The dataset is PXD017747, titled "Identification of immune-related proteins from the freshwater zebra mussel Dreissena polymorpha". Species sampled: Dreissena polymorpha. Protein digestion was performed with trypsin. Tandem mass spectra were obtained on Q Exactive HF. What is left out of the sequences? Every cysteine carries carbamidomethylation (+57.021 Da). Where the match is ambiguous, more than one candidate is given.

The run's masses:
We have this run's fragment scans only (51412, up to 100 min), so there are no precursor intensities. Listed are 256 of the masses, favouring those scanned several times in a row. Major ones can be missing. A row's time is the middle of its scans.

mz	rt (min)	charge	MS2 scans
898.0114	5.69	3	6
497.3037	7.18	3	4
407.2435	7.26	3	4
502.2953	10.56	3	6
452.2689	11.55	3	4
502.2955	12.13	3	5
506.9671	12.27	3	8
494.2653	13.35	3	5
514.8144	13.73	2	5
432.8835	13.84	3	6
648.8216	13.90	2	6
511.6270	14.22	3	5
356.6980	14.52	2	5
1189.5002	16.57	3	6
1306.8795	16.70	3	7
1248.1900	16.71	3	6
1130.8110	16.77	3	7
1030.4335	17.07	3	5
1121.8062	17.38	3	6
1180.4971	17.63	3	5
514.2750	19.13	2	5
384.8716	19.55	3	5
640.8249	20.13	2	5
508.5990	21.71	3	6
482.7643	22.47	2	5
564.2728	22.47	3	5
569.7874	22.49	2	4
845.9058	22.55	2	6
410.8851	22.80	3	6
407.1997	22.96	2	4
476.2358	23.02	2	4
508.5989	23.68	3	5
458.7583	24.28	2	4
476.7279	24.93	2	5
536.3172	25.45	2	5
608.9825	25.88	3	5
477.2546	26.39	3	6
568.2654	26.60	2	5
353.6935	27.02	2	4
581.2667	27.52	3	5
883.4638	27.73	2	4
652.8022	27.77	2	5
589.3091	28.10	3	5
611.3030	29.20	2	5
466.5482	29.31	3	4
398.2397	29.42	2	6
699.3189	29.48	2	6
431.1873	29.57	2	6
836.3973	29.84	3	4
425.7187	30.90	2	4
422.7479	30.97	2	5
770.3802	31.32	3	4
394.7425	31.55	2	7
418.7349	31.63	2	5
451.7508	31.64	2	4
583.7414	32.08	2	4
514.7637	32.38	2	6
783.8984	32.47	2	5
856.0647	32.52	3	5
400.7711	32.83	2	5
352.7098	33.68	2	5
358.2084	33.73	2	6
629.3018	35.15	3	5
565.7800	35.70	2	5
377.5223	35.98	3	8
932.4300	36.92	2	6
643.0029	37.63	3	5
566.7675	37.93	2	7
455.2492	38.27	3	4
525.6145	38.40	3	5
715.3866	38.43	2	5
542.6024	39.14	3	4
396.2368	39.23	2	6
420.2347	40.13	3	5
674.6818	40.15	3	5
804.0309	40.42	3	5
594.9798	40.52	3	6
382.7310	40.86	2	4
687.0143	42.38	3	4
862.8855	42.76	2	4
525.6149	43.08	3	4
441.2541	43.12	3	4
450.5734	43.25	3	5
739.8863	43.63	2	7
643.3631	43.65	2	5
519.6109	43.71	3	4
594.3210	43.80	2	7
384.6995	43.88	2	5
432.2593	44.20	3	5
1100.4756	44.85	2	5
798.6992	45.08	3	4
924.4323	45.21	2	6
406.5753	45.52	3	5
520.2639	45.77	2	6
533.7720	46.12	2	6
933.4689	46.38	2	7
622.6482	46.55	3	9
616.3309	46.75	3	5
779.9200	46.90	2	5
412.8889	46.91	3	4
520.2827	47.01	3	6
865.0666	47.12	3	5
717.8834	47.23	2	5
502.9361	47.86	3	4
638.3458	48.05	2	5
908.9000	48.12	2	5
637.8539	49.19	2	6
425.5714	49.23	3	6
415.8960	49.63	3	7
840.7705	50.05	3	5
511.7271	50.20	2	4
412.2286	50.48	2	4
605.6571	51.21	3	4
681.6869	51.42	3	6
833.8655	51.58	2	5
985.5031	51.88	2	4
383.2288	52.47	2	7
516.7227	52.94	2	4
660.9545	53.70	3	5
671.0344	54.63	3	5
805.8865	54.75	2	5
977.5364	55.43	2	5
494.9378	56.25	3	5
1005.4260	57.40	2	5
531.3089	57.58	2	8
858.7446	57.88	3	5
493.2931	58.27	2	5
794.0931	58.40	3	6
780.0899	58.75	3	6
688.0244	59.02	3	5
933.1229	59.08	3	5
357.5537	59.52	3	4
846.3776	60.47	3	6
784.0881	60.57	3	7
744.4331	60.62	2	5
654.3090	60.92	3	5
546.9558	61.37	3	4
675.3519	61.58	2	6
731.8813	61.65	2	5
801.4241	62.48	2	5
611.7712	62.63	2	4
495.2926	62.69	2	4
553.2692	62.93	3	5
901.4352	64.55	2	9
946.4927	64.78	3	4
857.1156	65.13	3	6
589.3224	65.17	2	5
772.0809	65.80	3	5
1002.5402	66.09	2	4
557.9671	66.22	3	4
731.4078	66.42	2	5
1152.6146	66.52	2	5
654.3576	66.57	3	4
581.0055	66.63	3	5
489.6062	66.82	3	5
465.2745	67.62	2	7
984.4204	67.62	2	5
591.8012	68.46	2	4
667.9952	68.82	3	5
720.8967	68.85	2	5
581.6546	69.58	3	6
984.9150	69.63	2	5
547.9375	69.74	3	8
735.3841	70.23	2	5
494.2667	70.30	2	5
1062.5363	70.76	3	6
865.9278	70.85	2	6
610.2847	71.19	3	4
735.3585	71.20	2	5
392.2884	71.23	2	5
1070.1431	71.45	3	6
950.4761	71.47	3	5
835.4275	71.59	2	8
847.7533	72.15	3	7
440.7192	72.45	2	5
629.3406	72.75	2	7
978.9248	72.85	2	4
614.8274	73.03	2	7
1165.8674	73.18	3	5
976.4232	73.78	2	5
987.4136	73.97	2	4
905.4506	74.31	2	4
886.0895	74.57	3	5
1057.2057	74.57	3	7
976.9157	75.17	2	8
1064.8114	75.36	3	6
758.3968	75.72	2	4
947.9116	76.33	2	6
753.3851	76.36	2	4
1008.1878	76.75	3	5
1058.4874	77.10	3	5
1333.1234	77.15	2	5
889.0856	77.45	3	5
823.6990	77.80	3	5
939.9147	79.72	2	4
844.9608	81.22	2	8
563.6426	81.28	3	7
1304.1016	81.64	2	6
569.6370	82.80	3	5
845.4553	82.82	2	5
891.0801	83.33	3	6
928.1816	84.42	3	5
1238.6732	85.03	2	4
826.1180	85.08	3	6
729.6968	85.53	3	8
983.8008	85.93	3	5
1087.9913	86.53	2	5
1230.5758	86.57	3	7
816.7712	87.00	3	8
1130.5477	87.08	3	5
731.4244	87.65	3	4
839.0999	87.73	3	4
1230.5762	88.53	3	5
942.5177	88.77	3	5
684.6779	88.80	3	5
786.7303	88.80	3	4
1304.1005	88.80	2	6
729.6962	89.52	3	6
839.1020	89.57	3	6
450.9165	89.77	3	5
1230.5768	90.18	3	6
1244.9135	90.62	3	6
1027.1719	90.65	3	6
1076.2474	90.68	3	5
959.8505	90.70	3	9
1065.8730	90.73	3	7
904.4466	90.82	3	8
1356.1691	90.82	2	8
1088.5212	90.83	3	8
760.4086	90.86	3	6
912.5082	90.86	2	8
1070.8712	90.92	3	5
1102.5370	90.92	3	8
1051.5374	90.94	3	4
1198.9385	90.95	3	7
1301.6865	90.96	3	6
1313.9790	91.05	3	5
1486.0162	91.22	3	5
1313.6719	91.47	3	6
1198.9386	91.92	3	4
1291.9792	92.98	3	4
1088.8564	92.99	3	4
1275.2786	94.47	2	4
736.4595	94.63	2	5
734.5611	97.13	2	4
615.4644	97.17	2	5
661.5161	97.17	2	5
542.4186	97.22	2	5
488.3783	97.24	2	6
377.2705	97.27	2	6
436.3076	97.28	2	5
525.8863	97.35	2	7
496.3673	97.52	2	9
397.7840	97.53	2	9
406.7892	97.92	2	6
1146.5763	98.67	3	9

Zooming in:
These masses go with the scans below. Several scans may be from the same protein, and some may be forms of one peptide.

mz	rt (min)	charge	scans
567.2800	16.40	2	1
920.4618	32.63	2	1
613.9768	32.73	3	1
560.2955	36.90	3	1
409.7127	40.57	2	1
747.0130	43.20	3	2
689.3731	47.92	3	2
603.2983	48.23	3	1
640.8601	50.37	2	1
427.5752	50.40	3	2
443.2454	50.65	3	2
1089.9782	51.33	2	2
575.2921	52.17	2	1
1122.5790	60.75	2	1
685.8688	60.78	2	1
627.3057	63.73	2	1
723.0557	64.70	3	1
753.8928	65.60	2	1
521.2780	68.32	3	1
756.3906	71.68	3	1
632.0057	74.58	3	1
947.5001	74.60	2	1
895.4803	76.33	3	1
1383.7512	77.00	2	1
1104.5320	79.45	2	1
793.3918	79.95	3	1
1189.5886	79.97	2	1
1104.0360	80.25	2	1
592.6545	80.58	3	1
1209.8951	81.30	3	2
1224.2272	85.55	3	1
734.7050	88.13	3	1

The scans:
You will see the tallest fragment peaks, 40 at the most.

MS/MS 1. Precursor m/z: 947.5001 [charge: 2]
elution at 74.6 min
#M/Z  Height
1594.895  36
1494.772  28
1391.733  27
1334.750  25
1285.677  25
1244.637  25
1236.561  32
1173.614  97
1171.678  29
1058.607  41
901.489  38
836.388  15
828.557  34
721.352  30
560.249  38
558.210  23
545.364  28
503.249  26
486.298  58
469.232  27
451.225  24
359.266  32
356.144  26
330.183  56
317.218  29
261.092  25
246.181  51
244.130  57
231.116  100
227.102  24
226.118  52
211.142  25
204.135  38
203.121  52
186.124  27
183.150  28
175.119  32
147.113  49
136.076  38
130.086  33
Proposed peptide: VGDKCYIDDGLISVIVK
Estimated confidence: 99%
Not ruled out: -
Protein: Pyruvate kinase (DPMN_181123, A0A9D4I507)
Annotated peaks: 130.09 y1-NH3 | 136.08 Y immonium | 147.11 y1 | 244.13 a3 | 246.18 y2 | 359.27 y3 | 545.36 y5 | 560.25 b5 | 828.56 y8 | 836.39 b7 | 1058.61 y10 | 1171.68 y11 | 1236.56 b11 | 1334.75 y12 | 1494.77 y13

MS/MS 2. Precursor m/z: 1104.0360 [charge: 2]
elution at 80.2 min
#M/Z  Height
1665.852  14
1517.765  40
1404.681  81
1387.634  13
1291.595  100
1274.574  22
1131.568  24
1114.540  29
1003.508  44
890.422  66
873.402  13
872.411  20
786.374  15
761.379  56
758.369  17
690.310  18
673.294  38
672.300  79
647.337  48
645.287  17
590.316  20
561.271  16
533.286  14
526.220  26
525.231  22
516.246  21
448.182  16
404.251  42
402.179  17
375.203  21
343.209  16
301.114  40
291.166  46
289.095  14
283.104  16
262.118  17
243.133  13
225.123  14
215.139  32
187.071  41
Proposed peptide: EIGENFLLCQIENGGELGSK
Estimated confidence: 99%
Not ruled out: -
Protein: Pyruvate kinase (DPMN_181123, A0A9D4I507)
Annotated peaks: 187.07 internal-GE | 215.14 a2 | 225.12 b2-H2O | 243.13 b2 | 262.12 internal-NF | 283.10 internal-GEN-H2O | 289.10 internal-CQ | 291.17 y3 | 301.11 internal-GEN | 375.20 internal-NFL | 402.18 internal-LCQ | 404.25 y4 | 448.18 internal-GENF | 525.23 b5-H2O | 526.22 b5-NH3 | 590.32 y6 | 647.34 y7 | 672.30 b6-H2O | 690.31 b6 | 761.38 y8 | 786.37 b7-NH3 | 872.41 y9-H2O | 873.40 y9-NH3 | 890.42 y9 | 1003.51 y10 | 1114.54 y11-NH3 | 1131.57 y11 | 1274.57 y12-NH3 | 1291.60 y12 | 1404.68 y13 | 1517.77 y14

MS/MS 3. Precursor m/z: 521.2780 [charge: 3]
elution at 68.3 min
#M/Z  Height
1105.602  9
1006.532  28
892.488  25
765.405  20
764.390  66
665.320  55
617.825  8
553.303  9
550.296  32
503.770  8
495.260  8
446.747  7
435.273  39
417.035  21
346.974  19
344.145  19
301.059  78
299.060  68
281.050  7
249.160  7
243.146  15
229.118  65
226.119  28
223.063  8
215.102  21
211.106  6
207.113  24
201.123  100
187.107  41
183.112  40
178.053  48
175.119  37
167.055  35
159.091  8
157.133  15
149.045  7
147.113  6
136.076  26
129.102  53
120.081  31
Proposed peptide: LDVEVNKVDDLFR
Estimated confidence: 99%
Not ruled out: -
Protein: SUEL-type lectin domain-containing protein (DPMN_096339, A0A9D4L9P8)
Annotated peaks: 120.08 F immonium | 175.12 y1 | 187.11 internal-DV-CO | 201.12 a2 | 211.11 b2-H2O | 215.10 internal-DV | 229.12 b2 | 243.15 internal-NK | 344.15 internal-DVE | 435.27 y3 | 446.75 y7^2 | 495.26 y8-NH3^2 | 503.77 y8^2 | 550.30 y4 | 553.30 y9^2 | 617.83 y10^2 | 665.32 y5 | 764.39 y6 | 892.49 y7 | 1006.53 y8 | 1105.60 y9

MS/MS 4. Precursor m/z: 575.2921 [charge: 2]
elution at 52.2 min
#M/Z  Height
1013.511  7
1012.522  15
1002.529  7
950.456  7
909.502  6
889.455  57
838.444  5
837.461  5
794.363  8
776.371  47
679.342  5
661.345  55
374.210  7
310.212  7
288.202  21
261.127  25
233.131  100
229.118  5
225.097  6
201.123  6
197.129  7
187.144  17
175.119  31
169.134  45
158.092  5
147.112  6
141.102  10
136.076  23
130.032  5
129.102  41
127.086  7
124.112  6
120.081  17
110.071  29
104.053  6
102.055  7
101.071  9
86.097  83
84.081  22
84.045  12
Proposed peptide: M[Oxidation]IIDGMNIAR
Estimated confidence: 99%
Not ruled out: -
Protein: Pyruvate kinase (DPMN_181123, A0A9D4I507)
Annotated peaks: 86.10 L/I immonium | 104.05 M immonium | 158.09 y1-NH3 | 175.12 y1 | 197.13 b2-CH4SO | 201.12 internal-ID-CO | 229.12 internal-ID | 233.13 a2 | 261.13 b2 | 310.21 b3-CH4SO | 374.21 b3 | 661.35 y6 | 776.37 y7 | 889.46 y8

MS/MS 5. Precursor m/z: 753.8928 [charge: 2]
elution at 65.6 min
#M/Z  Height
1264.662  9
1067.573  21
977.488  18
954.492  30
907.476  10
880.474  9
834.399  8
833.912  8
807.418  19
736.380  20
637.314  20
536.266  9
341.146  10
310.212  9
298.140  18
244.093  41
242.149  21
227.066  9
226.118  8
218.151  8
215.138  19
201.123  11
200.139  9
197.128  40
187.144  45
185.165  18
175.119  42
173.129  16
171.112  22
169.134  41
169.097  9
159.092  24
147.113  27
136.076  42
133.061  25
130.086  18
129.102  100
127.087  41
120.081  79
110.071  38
Proposed peptide: DQPVIFAVTSGTSGK
Estimated confidence: 99%
Not ruled out: -
Protein: Uncharacterized protein (DPMN_108608, A0A9D4QM87)
Annotated peaks: 120.08 F immonium | 129.10 y1-H2O | 130.09 y1-NH3 | 147.11 y1 | 227.07 b2-NH3 | 244.09 b2 | 310.21 internal-PVI | 341.15 b3 | 536.27 y6 | 637.31 y7 | 736.38 y8 | 807.42 y9 | 954.49 y10 | 1067.57 y11

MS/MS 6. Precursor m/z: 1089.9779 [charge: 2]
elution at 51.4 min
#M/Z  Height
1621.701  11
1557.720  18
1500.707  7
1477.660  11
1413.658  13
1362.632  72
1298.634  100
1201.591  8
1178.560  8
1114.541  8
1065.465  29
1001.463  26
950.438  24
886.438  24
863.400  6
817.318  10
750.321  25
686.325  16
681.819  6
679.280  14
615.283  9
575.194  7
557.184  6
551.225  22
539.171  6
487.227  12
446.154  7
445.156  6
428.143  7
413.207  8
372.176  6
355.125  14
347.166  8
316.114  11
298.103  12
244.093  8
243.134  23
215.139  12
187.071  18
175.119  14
Proposed peptide: IEEGEGSDPSIDSLAQGM[Oxidation]GDR
Estimated confidence: 99%
Not ruled out: -
Protein: Pyruvate kinase (DPMN_181123, A0A9D4I507)
Annotated peaks: 175.12 y1 | 187.07 internal-EG | 215.14 a2 | 243.13 b2 | 244.09 internal-GEG | 298.10 internal-EEG-H2O | 316.11 internal-EEG | 347.17 y3 | 372.18 b3 | 413.21 internal-DPSI | 445.16 internal-EEGE | 487.23 y5-CH4SO | 551.23 y5 | 615.28 y6-CH4SO | 679.28 y6 | 681.82 y13^2 | 686.33 y7-CH4SO | 750.32 y7 | 817.32 b8 | 863.40 y8 | 886.44 y9-CH4SO | 950.44 y9 | 1001.46 y10-CH4SO | 1065.47 y10 | 1178.56 y11 | 1298.63 y13-CH4SO | 1362.63 y13 | 1413.66 y14-CH4SO | 1477.66 y14 | 1557.72 y16-CH4SO | 1621.70 y16

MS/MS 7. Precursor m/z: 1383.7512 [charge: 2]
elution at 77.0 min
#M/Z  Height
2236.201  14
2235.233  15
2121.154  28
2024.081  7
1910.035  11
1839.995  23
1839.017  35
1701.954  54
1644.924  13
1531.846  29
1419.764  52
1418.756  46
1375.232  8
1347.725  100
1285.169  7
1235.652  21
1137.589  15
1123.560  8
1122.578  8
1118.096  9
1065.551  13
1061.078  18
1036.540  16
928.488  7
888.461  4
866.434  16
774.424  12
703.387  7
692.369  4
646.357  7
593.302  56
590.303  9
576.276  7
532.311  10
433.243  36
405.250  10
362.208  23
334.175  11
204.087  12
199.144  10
Proposed peptide: VVYAVNPNAHGLLAPITGISSVPSFSR
Estimated confidence: 99%
Not ruled out: -
Protein: Pyruvate kinase (DPMN_181123, A0A9D4I507)
Annotated peaks: 199.14 b2 | 334.18 internal-VYA | 362.21 b3 | 405.25 a4 | 433.24 b4 | 532.31 b5 | 576.28 y5-NH3 | 590.30 internal-PNAHGL | 593.30 y5 | 646.36 b6 | 692.37 y6 | 866.43 y8 | 928.49 b9 | 1036.54 y10 | 1061.08 y21^2 | 1065.55 b10 | 1118.10 y22^2 | 1122.58 b11 | 1137.59 y11 | 1235.65 b12 | 1347.73 y13 | 1375.23 prec-NH3^2 | 1418.76 y14 | 1419.76 b14 | 1531.85 y15 | 1644.92 y16 | 1701.95 y17 | 1839.02 y18 | 1910.04 y19 | 2024.08 y20 | 2121.15 y21

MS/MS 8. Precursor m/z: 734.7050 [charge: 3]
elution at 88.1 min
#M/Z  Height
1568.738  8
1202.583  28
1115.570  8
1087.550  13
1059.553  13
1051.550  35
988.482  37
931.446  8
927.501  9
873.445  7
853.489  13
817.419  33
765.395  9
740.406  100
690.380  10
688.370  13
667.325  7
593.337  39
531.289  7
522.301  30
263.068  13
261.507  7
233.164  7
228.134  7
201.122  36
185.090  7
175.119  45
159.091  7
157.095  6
Proposed peptide: DLRFGVENGVDM[Oxidation]IFASFIR
Estimated confidence: 99%
Not ruled out: -
Protein: Pyruvate kinase (DPMN_181123, A0A9D4I507)
Annotated peaks: 157.10 internal-GV | 175.12 y1 | 201.12 a2 | 263.07 internal-DM[Oxidation] | 522.30 y4 | 593.34 y5 | 688.37 b6 | 740.41 y6 | 817.42 b7 | 853.49 y7 | 931.45 b8 | 988.48 b9 | 1051.55 y9-CH4SO | 1059.55 a10 | 1087.55 b10 | 1202.58 b11

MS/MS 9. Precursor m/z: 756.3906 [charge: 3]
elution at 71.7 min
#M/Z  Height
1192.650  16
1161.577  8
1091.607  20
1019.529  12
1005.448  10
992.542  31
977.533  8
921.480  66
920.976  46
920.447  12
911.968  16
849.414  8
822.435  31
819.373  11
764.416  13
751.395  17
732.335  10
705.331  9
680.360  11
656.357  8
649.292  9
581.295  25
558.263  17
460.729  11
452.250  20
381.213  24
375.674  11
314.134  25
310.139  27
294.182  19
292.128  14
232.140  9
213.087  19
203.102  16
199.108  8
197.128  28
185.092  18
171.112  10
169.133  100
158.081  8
Proposed peptide: ETPVPTDPTHTVAVAAVEASFK
Estimated confidence: 99%
Not ruled out: -
Protein: Pyruvate kinase (DPMN_181123, A0A9D4I507)
Annotated peaks: 169.13 internal-PV-CO | 171.11 internal-VA | 197.13 internal-PV | 199.11 internal-TP | 203.10 a2 | 213.09 b2-H2O | 294.18 y2 | 310.14 b3-H2O | 314.13 internal-PTD | 381.21 y3 | 452.25 y4 | 581.30 y5 | 649.29 internal-PTDPTH | 656.36 y13-H2O^2 | 680.36 y6 | 751.40 y7 | 764.42 y15^2 | 822.44 y8 | 911.97 y18-H2O^2 | 920.98 y18^2 | 921.48 y18^2 M+1 | 992.54 y10 | 1091.61 y11 | 1192.65 y12

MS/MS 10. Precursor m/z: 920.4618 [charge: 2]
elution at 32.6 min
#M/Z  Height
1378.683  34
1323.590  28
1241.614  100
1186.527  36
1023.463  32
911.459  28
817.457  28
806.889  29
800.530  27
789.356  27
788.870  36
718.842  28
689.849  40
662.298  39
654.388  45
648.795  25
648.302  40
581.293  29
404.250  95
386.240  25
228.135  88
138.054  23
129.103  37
Proposed peptide: LNFSHGTHEYHLGTVK
Estimated confidence: 90%
Not ruled out: -
Protein: Pyruvate kinase (DPMN_181123, A0A9D4I507)
Annotated peaks: 129.10 y1-H2O | 228.14 b2 | 386.24 y4-H2O | 404.25 y4 | 581.29 b5-H2O | 654.39 y6 | 662.30 b11^2 | 689.85 y12^2 | 718.84 b12^2 | 788.87 b14-H2O^2 | 789.36 b14-NH3^2 | 806.89 y14^2 | 817.46 y7 | 911.46 prec-H2O^2 | 1023.46 b9 | 1186.53 b10 | 1241.61 y11 | 1323.59 b11 | 1378.68 y12

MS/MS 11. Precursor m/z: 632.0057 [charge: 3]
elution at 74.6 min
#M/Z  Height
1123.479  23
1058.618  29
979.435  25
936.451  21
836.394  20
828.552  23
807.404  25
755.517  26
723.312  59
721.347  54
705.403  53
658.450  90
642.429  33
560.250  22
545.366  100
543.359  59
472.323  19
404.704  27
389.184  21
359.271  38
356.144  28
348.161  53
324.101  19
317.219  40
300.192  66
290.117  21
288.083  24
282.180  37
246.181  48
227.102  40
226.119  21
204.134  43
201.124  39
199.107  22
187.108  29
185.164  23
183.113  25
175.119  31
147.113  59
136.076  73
Same neutral mass as scan 1, in a different charge state and at about the same time. The peaks in common include scan 1's b5, b7, y1, y2, y5, y8 and y10.
Proposed peptide: VGDKCYIDDGLISVIVK
Estimated confidence: 99%
Not ruled out: -
Protein: Pyruvate kinase (DPMN_181123, A0A9D4I507)
Annotated peaks: 136.08 Y immonium | 147.11 y1 | 246.18 y2 | 282.18 internal-ISV-H2O | 288.08 internal-DDG | 300.19 internal-ISV | 545.37 y5 | 560.25 b5 | 658.45 y6 | 723.31 b6 | 828.55 y8 | 836.39 b7 | 1058.62 y10 | 1123.48 b10

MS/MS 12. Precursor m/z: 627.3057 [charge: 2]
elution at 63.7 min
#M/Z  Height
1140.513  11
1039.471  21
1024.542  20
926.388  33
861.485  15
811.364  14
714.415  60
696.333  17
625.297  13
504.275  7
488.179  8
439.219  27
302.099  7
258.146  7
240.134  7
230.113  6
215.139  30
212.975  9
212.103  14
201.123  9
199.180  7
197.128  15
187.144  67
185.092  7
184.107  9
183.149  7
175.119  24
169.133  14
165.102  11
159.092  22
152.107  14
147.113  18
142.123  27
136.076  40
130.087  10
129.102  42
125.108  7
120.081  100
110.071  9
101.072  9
Proposed peptide: LTIDDAWYEK
Estimated confidence: 99%
Not ruled out: -
Protein: Pyruvate kinase (DPMN_181123, A0A9D4I507)
Annotated peaks: 129.10 y1-H2O | 130.09 y1-NH3 | 136.08 Y immonium | 147.11 y1 | 159.09 W immonium | 187.14 a2 | 197.13 b2-H2O | 215.14 b2 | 258.15 y2-H2O | 302.10 internal-DDA | 439.22 y3 | 488.18 internal-DDAW | 625.30 y4 | 696.33 y5 | 811.36 y6 | 926.39 y7 | 1039.47 y8 | 1140.51 y9
Looks chimeric with: QTYFPLVTER/2 at m/z 627.33, with 175.12 y1 | 230.11 b2 | 504.28 y4 | 714.42 y6 | 861.49 y7 | 1024.54 y8

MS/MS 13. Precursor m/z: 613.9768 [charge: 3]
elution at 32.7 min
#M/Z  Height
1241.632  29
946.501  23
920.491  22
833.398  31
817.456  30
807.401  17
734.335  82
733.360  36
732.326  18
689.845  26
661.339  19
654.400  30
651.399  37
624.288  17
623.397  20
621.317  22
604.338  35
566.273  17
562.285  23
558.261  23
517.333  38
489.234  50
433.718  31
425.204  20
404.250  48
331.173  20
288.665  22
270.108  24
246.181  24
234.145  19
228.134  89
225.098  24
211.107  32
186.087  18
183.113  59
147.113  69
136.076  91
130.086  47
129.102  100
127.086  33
Same neutral mass as scan 10, in a different charge state and at about the same time. Shared peaks include scan 10's b2, y4, y7, y11 and y12^2.
Proposed peptide: LNFSHGTHEYHLGTVK
Estimated confidence: 99%
Not ruled out: -
Protein: Pyruvate kinase (DPMN_181123, A0A9D4I507)
Annotated peaks: 129.10 y1-H2O | 130.09 y1-NH3 | 136.08 Y immonium | 147.11 y1 | 211.11 b2-NH3 | 225.10 internal-SH | 228.13 b2 | 246.18 y2 | 404.25 y4 | 517.33 y5 | 621.32 y11^2 | 689.85 y12^2 | 733.36 y13^2 | 817.46 y7 | 946.50 y8 | 1241.63 y11

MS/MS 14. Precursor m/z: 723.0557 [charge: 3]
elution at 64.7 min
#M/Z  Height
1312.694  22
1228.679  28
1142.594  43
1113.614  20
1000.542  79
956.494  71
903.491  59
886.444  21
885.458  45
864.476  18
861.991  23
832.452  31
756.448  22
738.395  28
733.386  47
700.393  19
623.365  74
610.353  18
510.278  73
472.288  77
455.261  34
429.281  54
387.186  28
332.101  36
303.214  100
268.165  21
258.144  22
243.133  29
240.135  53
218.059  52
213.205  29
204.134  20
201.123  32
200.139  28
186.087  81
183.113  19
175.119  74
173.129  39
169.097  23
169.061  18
Proposed peptide: GCNLPGIKVDLPAVSDIDKR
Estimated confidence: 99%
Not ruled out: -
Protein: Pyruvate kinase (DPMN_181123, A0A9D4I507)
Annotated peaks: 175.12 y1 | 218.06 b2 | 240.14 internal-AVS-H2O | 258.14 internal-AVS | 268.17 internal-LPG | 303.21 y2 | 332.10 b3 | 610.35 internal-PGIKVD | 733.39 y6 | 832.45 y7 | 861.99 y16^2 | 903.49 y8 | 1000.54 y9

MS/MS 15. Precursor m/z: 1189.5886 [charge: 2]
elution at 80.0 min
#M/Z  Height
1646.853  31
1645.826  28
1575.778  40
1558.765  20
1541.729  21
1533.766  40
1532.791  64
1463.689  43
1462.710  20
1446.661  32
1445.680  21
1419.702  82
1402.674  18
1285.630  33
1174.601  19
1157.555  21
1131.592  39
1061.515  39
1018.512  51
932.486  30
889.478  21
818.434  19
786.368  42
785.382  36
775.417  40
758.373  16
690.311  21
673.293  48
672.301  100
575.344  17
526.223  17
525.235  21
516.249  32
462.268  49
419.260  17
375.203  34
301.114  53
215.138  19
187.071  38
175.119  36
Proposed peptide: EIGENFLLCQIENGGELGSK[Carbamyl]K
Estimated confidence: 35%
Not ruled out: another sequence or form (prob. 65%)
Protein: Pyruvate kinase (DPMN_181123, A0A9D4I507), if the peptide is right
Annotated peaks: 187.07 internal-GE | 215.14 a2 | 301.11 internal-GEN | 375.20 internal-NFL | 462.27 y4 | 525.24 b5-H2O | 526.22 b5-NH3 | 575.34 y5 | 672.30 b6-H2O | 673.29 b6-NH3 | 690.31 b6 | 785.38 b7-H2O | 786.37 b7-NH3 | 818.43 y8 | 932.49 y9 | 1061.52 y10 | 1174.60 y11 | 1285.63 y12-NH3 | 1445.68 y13-NH3 | 1462.71 y13 | 1558.77 y14-NH3 | 1575.78 y14

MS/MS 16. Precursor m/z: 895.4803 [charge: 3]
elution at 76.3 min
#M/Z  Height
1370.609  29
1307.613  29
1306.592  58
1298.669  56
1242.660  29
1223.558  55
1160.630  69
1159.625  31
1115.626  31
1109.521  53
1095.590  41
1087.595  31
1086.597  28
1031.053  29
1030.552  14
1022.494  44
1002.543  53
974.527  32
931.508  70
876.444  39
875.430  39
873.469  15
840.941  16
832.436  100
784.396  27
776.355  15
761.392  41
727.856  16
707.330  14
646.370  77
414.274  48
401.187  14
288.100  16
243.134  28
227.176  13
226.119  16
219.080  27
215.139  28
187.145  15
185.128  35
Proposed peptide: IENHEGVKRFDEILAVADGIMVAR isolated at M+2
Estimated confidence: 90%
Not ruled out: -
Protein: Pyruvate kinase (DPMN_181123, A0A9D4I507)
Annotated peaks: 215.14 a2 | 243.13 b2 | 646.37 y6 | 727.86 b12^2 | 761.39 y7 | 784.40 b13^2 | 832.44 y8 | 840.94 b14^2 | 931.51 y9 | 1002.54 y10 | 1115.63 y11

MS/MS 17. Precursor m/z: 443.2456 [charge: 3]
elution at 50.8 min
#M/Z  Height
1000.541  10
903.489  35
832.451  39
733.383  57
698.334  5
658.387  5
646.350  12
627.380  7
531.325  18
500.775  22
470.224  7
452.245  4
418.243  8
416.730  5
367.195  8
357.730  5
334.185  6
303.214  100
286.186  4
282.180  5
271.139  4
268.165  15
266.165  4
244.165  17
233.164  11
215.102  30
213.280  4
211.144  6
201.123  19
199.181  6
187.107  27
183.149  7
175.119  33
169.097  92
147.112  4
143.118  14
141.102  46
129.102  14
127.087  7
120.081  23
Against scan 14, the neutral mass is about 839.43 Da lighter. The peaks in common include that scan's y1, y2, y6, y7, y8 and y9.
Proposed peptide: VDLPAVSDIDKR
Estimated confidence: 99%
Not ruled out: -
Protein: Pyruvate kinase (DPMN_181123, A0A9D4I507)
Annotated peaks: 141.10 internal-PA-CO | 169.10 internal-PA | 175.12 y1 | 183.15 internal-LP-CO | 187.11 a2 | 211.14 internal-LP | 215.10 b2 | 266.17 y4^2 | 268.17 internal-PAV | 282.18 internal-LPA | 286.19 y2-NH3 | 303.21 y2 | 334.19 y9^3 | 367.20 y6^2 | 416.73 y7^2 | 418.24 y3 | 452.25 y8^2 | 470.22 internal-PAVSD | 500.78 y9^2 | 531.33 y4 | 646.35 y5 | 733.38 y6 | 832.45 y7 | 903.49 y8 | 1000.54 y9

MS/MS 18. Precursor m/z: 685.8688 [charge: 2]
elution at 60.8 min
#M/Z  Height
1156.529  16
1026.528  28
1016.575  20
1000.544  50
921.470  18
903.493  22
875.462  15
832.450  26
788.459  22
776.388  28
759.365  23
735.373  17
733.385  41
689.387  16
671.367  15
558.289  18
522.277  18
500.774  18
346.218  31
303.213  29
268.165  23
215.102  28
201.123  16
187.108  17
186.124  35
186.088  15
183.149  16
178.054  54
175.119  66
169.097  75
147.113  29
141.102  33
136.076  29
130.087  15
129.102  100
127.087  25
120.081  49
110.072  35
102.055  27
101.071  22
Proposed peptide: unassigned

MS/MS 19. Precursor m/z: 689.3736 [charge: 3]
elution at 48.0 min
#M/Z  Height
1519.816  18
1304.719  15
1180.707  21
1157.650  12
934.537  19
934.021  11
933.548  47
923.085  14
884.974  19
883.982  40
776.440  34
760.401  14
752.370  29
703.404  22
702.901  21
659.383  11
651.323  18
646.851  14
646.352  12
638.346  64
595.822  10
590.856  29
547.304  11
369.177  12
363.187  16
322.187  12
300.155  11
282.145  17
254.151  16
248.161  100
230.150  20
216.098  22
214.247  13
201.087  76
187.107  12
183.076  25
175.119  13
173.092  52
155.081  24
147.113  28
Proposed peptide: EAVSQFSHPRPVAIALDTK
Estimated confidence: 99%
Not ruled out: -
Protein: Pyruvate kinase (DPMN_181123, A0A9D4I507)
Annotated peaks: 147.11 y1 | 173.09 a2 | 183.08 b2-H2O | 187.11 internal-VS | 201.09 b2 | 216.10 internal-SQ | 230.15 y2-H2O | 248.16 y2 | 282.15 b3-H2O | 300.16 b3 | 322.19 y6-NH3^2 | 363.19 y3 | 369.18 b4-H2O | 547.30 y5 | 590.86 y11^2 | 659.38 y12^2 | 702.90 y13^2 | 703.40 y13^2 M+1 | 760.40 b14^2 | 776.44 y14^2 | 883.98 y16^2 | 1180.71 y11

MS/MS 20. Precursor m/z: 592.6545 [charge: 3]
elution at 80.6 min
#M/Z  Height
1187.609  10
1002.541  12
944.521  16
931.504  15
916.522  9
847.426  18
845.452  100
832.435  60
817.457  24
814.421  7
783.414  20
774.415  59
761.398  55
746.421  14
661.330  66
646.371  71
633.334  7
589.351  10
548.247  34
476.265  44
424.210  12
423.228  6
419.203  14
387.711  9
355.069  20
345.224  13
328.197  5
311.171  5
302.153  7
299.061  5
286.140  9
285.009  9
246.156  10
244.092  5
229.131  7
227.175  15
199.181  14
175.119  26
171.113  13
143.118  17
Proposed peptide: RFDEILAVADGIMVAR
Estimated confidence: 99%
Not ruled out: -
Protein: Pyruvate kinase (DPMN_181123, A0A9D4I507)
Annotated peaks: 143.12 internal-AV-CO | 171.11 internal-AV | 175.12 y1 | 199.18 internal-IL-CO | 227.18 internal-IL | 229.13 y2-NH3 | 244.09 internal-ADG | 246.16 y2 | 286.14 internal-VAD | 302.15 internal-GIM | 328.20 y3-NH3 | 345.22 y3 | 387.71 b6^2 | 419.20 b3 | 423.23 b7^2 | 476.27 y4 | 548.25 b4 | 589.35 y5 | 633.33 a5 | 646.37 y6 | 661.33 b5 | 746.42 a6 | 761.40 y7 | 774.42 b6 | 814.42 y8-H2O | 817.46 a7 | 832.44 y8 | 845.45 b7 | 916.52 a8 | 931.50 y9 | 944.52 b8 | 1002.54 y10 | 1187.61 b11

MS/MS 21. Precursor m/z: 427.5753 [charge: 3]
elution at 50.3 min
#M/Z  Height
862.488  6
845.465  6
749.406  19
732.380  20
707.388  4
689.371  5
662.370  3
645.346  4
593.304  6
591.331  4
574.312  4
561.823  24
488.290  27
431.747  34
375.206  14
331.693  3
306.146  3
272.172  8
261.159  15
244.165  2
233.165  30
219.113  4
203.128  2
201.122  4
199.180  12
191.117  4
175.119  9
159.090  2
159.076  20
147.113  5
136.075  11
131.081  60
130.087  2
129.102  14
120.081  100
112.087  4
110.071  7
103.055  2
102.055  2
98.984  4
Proposed peptide: SAFLISAYRPR
Estimated confidence: 99%
Not ruled out: -
Protein: Pyruvate kinase (DPMN_181123, A0A9D4I507)
Annotated peaks: 112.09 R-NH3 immonium | 120.08 F immonium | 131.08 a2 | 136.08 Y immonium | 159.08 b2 | 175.12 y1 | 191.12 internal-AF-CO | 201.12 internal-IS | 219.11 internal-AF | 233.17 internal-FL-CO | 261.16 internal-FL | 272.17 y2 | 306.15 b3 | 331.69 y5^2 | 375.21 y6^2 | 431.75 y7^2 | 488.29 y8^2 | 561.82 y9^2 | 574.31 y4-NH3 | 591.33 y4 | 645.35 y5-NH3 | 662.37 y5 | 732.38 y6-NH3 | 749.41 y6 | 845.47 y7-NH3 | 862.49 y7

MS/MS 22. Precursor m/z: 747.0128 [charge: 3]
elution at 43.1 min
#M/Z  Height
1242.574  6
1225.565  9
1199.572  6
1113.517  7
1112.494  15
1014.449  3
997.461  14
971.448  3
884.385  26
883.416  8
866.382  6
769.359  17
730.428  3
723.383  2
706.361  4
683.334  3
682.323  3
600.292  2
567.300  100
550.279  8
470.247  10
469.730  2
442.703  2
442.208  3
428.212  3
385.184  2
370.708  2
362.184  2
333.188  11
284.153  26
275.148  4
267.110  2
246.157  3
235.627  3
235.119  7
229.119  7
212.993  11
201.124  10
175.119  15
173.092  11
Proposed peptide: TALEHK[Carbamyl]CMLDIDSDPHSAR
Estimated confidence: 90%
Not ruled out: -
Protein: Pyruvate kinase (DPMN_181123, A0A9D4I507)
Annotated peaks: 173.09 b2 | 175.12 y1 | 201.12 internal-LD-CO | 229.12 internal-LD | 235.12 internal-PH | 235.63 y4^2 | 246.16 y2 | 267.11 internal-EH | 275.15 y5-H2O^2 | 284.15 y5^2 | 333.19 y3 | 385.18 y7^2 | 442.21 b7^2 | 442.70 y8^2 | 470.25 y4 | 550.28 y5-NH3 | 567.30 y5 | 682.32 y6 | 706.36 b6-NH3 | 723.38 b6 | 769.36 y7 | 866.38 b7-NH3 | 883.42 b7 | 884.39 y8 | 997.46 y9 | 1014.45 b8 | 1112.49 y10 | 1225.57 y11 | 1242.57 b10

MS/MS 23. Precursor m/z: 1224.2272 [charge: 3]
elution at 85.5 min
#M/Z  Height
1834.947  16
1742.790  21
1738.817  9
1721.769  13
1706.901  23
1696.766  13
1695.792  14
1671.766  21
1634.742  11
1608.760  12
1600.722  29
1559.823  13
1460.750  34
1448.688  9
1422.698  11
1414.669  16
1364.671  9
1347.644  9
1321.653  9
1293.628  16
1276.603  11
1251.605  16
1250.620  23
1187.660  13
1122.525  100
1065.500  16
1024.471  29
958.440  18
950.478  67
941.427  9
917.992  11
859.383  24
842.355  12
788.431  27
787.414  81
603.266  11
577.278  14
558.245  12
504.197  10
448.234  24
Proposed peptide: none found

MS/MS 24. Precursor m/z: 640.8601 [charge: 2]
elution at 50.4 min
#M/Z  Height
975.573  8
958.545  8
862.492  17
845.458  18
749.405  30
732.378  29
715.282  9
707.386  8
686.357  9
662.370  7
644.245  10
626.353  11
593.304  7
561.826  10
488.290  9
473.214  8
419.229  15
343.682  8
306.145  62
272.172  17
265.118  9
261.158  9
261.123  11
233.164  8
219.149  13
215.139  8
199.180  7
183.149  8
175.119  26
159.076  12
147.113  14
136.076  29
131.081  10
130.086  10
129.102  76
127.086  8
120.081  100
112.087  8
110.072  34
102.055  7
The same neutral mass as scan 21, in a different charge state and at about the same time. Recurring here: that scan's b3, y1, y2, y5, y6, y7, y8^2 and y9^2.
Proposed peptide: SAFLISAYRPR
Estimated confidence: 99%
Not ruled out: -
Protein: Pyruvate kinase (DPMN_181123, A0A9D4I507)
Annotated peaks: 112.09 R-NH3 immonium | 120.08 F immonium | 131.08 a2 | 136.08 Y immonium | 159.08 b2 | 175.12 y1 | 233.16 internal-FL-CO | 261.16 internal-FL | 272.17 y2 | 306.15 b3 | 419.23 b4 | 488.29 y8^2 | 561.83 y9^2 | 662.37 y5 | 732.38 y6-NH3 | 749.41 y6 | 845.46 y7-NH3 | 862.49 y7 | 958.55 y8-NH3 | 975.57 y8

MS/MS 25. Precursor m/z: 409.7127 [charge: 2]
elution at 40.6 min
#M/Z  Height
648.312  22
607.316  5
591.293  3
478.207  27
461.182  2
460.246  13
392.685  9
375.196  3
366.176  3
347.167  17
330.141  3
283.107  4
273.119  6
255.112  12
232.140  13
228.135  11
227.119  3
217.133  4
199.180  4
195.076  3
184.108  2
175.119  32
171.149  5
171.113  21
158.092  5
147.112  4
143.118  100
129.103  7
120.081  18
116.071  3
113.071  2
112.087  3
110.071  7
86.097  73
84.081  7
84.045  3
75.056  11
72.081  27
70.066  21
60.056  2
Proposed peptide: GIGIGMDR
Estimated confidence: 95%
Not ruled out: -
Protein: Pyruvate kinase (DPMN_181123, A0A9D4I507)
Annotated peaks: 86.10 L/I immonium | 112.09 R-NH3 immonium | 143.12 a2 | 158.09 y1-NH3 | 171.11 b2 | 175.12 y1 | 228.14 b3 | 273.12 y2-NH3 | 461.18 y4-NH3 | 478.21 y4 | 591.29 y5 | 648.31 y6

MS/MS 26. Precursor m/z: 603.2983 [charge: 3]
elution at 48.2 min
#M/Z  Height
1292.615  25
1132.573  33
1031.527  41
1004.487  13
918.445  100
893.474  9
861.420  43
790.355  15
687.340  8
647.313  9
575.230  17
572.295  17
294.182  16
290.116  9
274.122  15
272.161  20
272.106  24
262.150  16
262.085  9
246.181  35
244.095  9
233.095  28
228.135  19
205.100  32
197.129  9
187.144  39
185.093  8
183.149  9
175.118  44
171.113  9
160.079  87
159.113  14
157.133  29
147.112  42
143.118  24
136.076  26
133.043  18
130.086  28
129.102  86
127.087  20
Proposed peptide: MTGIICTIGPSCRDVK
Estimated confidence: 99%
Not ruled out: -
Protein: Pyruvate kinase (DPMN_181123, A0A9D4I507)
Annotated peaks: 129.10 y1-H2O | 130.09 y1-NH3 | 133.04 C(cam) immonium | 143.12 internal-GI-CO | 147.11 y1 | 171.11 internal-GI | 185.09 internal-PS | 205.10 a2 | 233.10 b2 | 246.18 y2 | 262.09 internal-CT | 272.11 b3-H2O | 272.16 internal-TGI | 274.12 internal-IC | 290.12 b3 | 861.42 y7 | 918.45 y8 | 1031.53 y9 | 1132.57 y10 | 1292.62 y11

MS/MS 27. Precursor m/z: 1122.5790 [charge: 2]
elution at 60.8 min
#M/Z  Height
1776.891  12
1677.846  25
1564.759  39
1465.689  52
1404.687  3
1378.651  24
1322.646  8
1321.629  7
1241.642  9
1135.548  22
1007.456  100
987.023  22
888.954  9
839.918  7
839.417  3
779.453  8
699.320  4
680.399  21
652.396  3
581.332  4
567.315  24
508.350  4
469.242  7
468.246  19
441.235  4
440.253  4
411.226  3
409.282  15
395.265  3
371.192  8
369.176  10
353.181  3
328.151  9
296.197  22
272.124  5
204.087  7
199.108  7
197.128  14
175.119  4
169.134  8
Proposed peptide: VGDPVVIVSGWKPGSGSTNTMR
Estimated confidence: 99%
Not ruled out: -
Protein: Pyruvate kinase (DPMN_181123, A0A9D4I507)
Annotated peaks: 169.13 internal-PV-CO | 175.12 y1 | 197.13 internal-PV | 272.12 b3 | 296.20 internal-PVV | 369.18 b4 | 409.28 internal-PVVI | 411.23 internal-DPVV | 468.25 b5 | 508.35 internal-PVVIV | 567.32 b6 | 680.40 b7 | 779.45 b8 | 839.42 y16^2 | 839.92 y16^2 M+1 | 888.95 y17^2 | 987.02 y19^2 | 1007.46 y10 | 1135.55 y11 | 1321.63 y12 | 1378.65 y13 | 1465.69 y14 | 1564.76 y15 | 1677.85 y16 | 1776.89 y17

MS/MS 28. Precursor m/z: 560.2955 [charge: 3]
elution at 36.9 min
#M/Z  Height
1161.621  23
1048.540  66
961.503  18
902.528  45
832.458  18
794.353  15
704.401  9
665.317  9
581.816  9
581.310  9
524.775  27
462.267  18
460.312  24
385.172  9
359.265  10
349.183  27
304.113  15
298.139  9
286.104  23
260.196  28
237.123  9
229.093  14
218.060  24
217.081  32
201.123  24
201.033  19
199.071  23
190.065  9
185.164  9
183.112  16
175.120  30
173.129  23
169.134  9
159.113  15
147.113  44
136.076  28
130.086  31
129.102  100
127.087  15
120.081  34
Proposed peptide: LSESVISEQNKLSSR isolated at M+2
Estimated confidence: 90%
Not ruled out: -
Protein: SUEL-type lectin domain-containing protein (DPMN_096339, A0A9D4L9P8)
Annotated peaks: 173.13 a2 | 175.12 y1 | 183.11 b2-H2O | 201.12 b2 | 286.10 internal-SES-H2O | 304.11 internal-SES | 349.18 y3 | 462.27 y4 | 524.78 y9^2 | 581.31 y10^2 | 581.82 y10^2 M+1 | 704.40 y6 | 832.46 y7 | 961.50 y8 | 1048.54 y9 | 1161.62 y10

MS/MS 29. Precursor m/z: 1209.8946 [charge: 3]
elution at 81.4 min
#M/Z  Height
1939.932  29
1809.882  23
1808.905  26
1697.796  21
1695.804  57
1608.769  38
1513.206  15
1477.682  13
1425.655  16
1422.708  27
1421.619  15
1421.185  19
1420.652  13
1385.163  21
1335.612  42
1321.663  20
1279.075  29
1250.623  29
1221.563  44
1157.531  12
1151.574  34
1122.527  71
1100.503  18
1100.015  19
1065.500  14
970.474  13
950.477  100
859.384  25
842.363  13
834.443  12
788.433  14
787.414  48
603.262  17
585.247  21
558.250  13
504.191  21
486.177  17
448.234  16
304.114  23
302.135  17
Proposed peptide: AETSDVANAVLDGADCVMLSGETAKGDYPLECLR
Estimated confidence: 99%
Not ruled out: -
Protein: Pyruvate kinase (DPMN_181123, A0A9D4I507)
Annotated peaks: 302.14 b3 | 304.11 internal-TSD | 448.23 y3 | 486.18 b5-H2O | 504.19 b5 | 585.25 b6-H2O | 603.26 b6 | 787.41 y6 | 842.36 b9-NH3 | 859.38 b9 | 950.48 y7 | 970.47 y17^2 | 1065.50 y8 | 1100.02 y19^2 | 1122.53 y9 | 1157.53 y20^2 | 1221.56 y22^2 | 1250.62 y10 | 1279.08 y23^2 | 1321.66 y11 | 1335.61 y24^2 | 1385.16 y25^2 | 1420.65 y26^2 | 1422.71 y12 | 1477.68 y27^2 | 1513.21 y28^2 | 1608.77 y14 | 1695.80 y15 | 1808.91 y16 | 1939.93 y17

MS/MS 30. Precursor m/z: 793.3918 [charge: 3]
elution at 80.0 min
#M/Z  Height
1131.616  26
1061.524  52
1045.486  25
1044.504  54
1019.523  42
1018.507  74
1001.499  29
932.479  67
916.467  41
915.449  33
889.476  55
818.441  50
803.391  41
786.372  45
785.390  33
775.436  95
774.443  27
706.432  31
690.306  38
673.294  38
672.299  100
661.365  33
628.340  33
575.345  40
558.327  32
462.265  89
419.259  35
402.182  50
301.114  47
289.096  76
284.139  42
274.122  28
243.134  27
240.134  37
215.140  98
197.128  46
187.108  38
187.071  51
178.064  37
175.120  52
Proposed peptide: EIGENFLLCQIENGGELGSK[Carbamyl]K
Estimated confidence: 35%
Not ruled out: another sequence or form (prob. 65%)
Protein: Pyruvate kinase (DPMN_181123, A0A9D4I507), if the peptide is right
Annotated peaks: 187.07 internal-GE | 215.14 a2 | 243.13 b2 | 274.12 internal-LC | 289.10 internal-CQ | 301.11 internal-GEN | 402.18 internal-LCQ | 462.27 y4 | 558.33 y5-NH3 | 575.35 y5 | 672.30 b6-H2O | 673.29 b6-NH3 | 690.31 b6 | 785.39 b7-H2O | 786.37 b7-NH3 | 803.39 b7 | 818.44 y8 | 915.45 y9-NH3 | 916.47 b8 | 932.48 y9 | 1044.50 y10-NH3 | 1061.52 y10

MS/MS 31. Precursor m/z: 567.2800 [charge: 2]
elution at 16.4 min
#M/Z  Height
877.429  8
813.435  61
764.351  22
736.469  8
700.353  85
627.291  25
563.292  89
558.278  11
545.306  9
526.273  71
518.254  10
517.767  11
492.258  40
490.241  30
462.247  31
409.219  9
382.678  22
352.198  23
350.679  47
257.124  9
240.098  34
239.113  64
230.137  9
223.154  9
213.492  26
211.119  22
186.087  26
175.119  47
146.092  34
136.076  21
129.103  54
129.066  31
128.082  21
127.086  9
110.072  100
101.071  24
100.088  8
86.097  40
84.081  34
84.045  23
Proposed peptide: QQLHAM[Oxidation]YAR
Estimated confidence: 99%
Not ruled out: -
Protein: Pyruvate kinase (DPMN_181123, A0A9D4I507)
Annotated peaks: 84.05 Q-NH3 immonium | 86.10 L/I immonium | 101.07 a1 | 110.07 H immonium | 136.08 Y immonium | 175.12 y1 | 239.11 b2-H2O | 240.10 b2-NH3 | 257.12 b2 | 350.68 y6-CH4SO^2 | 352.20 b3-H2O | 382.68 y6^2 | 409.22 y3 | 490.24 b4-NH3 | 492.26 y4-CH4SO | 558.28 prec-H2O^2 | 563.29 y5-CH4SO | 627.29 y5 | 700.35 y6-CH4SO | 764.35 y6 | 813.44 y7-CH4SO | 877.43 y7

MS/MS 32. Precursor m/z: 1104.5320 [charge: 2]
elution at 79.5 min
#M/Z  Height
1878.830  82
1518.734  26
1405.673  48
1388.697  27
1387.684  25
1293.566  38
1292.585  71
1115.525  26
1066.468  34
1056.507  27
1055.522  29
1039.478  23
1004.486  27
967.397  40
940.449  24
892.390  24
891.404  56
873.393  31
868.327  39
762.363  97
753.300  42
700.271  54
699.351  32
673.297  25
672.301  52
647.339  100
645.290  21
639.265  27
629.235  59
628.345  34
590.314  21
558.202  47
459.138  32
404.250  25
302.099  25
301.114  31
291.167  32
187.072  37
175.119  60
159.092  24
Compared with scan 2, the neutral mass is about 0.99 Da heavier. Shared peaks include scan 2's y3, y4, y6 and y7. Shifted by that mass: scan 2's y8 to 762.36, y9 to 891.40, y10 to 1004.49, y12 to 1292.59, y13 to 1405.67.
Proposed peptide: EIGENFLLCQIEN[Deamidated]GGELGSK
Estimated confidence: 99%
Not ruled out: -
Protein: Pyruvate kinase (DPMN_181123, A0A9D4I507)
Annotated peaks: 291.17 y3 | 301.11 internal-GEN | 302.10 internal-EN[Deamidated]G | 404.25 y4 | 590.31 y6 | 647.34 y7 | 672.30 b6-H2O | 762.36 y8 | 873.39 y9-H2O | 891.40 y9 | 1004.49 y10 | 1115.53 y11-NH3 | 1292.59 y12 | 1405.67 y13 | 1518.73 y14

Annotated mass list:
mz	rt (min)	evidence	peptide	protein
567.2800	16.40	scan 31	QQLHAM[Oxidation]YAR	Pyruvate kinase (A0A9D4I507)
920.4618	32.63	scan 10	LNFSHGTHEYHLGTVK	Pyruvate kinase (A0A9D4I507)
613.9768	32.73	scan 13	LNFSHGTHEYHLGTVK	Pyruvate kinase (A0A9D4I507)
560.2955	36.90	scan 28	LSESVISEQNKLSSR isolated at M+2	SUEL-type lectin domain-containing protein (A0A9D4L9P8)
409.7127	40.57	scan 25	GIGIGMDR	Pyruvate kinase (A0A9D4I507)
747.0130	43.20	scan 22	TALEHK[Carbamyl]CMLDIDSDPHSAR	Pyruvate kinase (A0A9D4I507)
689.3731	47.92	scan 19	EAVSQFSHPRPVAIALDTK	Pyruvate kinase (A0A9D4I507)
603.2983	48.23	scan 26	MTGIICTIGPSCRDVK	Pyruvate kinase (A0A9D4I507)
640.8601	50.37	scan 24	SAFLISAYRPR	Pyruvate kinase (A0A9D4I507)
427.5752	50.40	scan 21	SAFLISAYRPR	Pyruvate kinase (A0A9D4I507)
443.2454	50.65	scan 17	VDLPAVSDIDKR	Pyruvate kinase (A0A9D4I507)
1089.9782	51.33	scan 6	IEEGEGSDPSIDSLAQGM[Oxidation]GDR	Pyruvate kinase (A0A9D4I507)
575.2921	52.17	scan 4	M[Oxidation]IIDGMNIAR	Pyruvate kinase (A0A9D4I507)
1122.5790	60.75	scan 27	VGDPVVIVSGWKPGSGSTNTMR	Pyruvate kinase (A0A9D4I507)
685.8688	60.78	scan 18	unassigned	-
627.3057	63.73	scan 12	LTIDDAWYEK	Pyruvate kinase (A0A9D4I507)
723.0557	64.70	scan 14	GCNLPGIKVDLPAVSDIDKR	Pyruvate kinase (A0A9D4I507)
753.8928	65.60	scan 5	DQPVIFAVTSGTSGK	Uncharacterized protein (A0A9D4QM87)
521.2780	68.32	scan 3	LDVEVNKVDDLFR	SUEL-type lectin domain-containing protein (A0A9D4L9P8)
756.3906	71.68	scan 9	ETPVPTDPTHTVAVAAVEASFK	Pyruvate kinase (A0A9D4I507)
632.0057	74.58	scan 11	VGDKCYIDDGLISVIVK	Pyruvate kinase (A0A9D4I507)
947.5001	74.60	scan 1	VGDKCYIDDGLISVIVK	Pyruvate kinase (A0A9D4I507)
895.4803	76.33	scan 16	IENHEGVKRFDEILAVADGIMVAR isolated at M+2	Pyruvate kinase (A0A9D4I507)
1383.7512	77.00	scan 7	VVYAVNPNAHGLLAPITGISSVPSFSR	Pyruvate kinase (A0A9D4I507)
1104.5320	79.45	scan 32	EIGENFLLCQIEN[Deamidated]GGELGSK	Pyruvate kinase (A0A9D4I507)
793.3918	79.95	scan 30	EIGENFLLCQIENGGELGSK[Carbamyl]K (only a guess)	Pyruvate kinase (A0A9D4I507), if the peptide is right
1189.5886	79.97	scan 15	EIGENFLLCQIENGGELGSK[Carbamyl]K (only a guess)	Pyruvate kinase (A0A9D4I507), if the peptide is right
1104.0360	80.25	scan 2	EIGENFLLCQIENGGELGSK	Pyruvate kinase (A0A9D4I507)
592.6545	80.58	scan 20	RFDEILAVADGIMVAR	Pyruvate kinase (A0A9D4I507)
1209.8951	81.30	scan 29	AETSDVANAVLDGADCVMLSGETAKGDYPLECLR	Pyruvate kinase (A0A9D4I507)
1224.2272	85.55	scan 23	unassigned	-
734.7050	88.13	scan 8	DLRFGVENGVDM[Oxidation]IFASFIR	Pyruvate kinase (A0A9D4I507)

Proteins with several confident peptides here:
- Scans 1, 2, 4, 6, 7, 8, 9, 10, 11, 12, 13, 14, 16, 17, 19, 20, 21, 22, 24, 25, 26, 27, 29, 31 and 32: 21 peptides of Pyruvate kinase (DPMN_181123, A0A9D4I507). These scans cover residues 72-115, 120-145, 149-167, 194-203, 222-258, 260-298, 323-346, 395-428, 453-474, 489-499, 545-552 and 557-626 of its 630 residues. Scans 15 and 30 may belong here too.
- Scans 3 and 28: 2 peptides of SUEL-type lectin domain-containing protein (DPMN_096339, A0A9D4L9P8). These scans cover residues 222-236 and 247-259 of its 369 residues.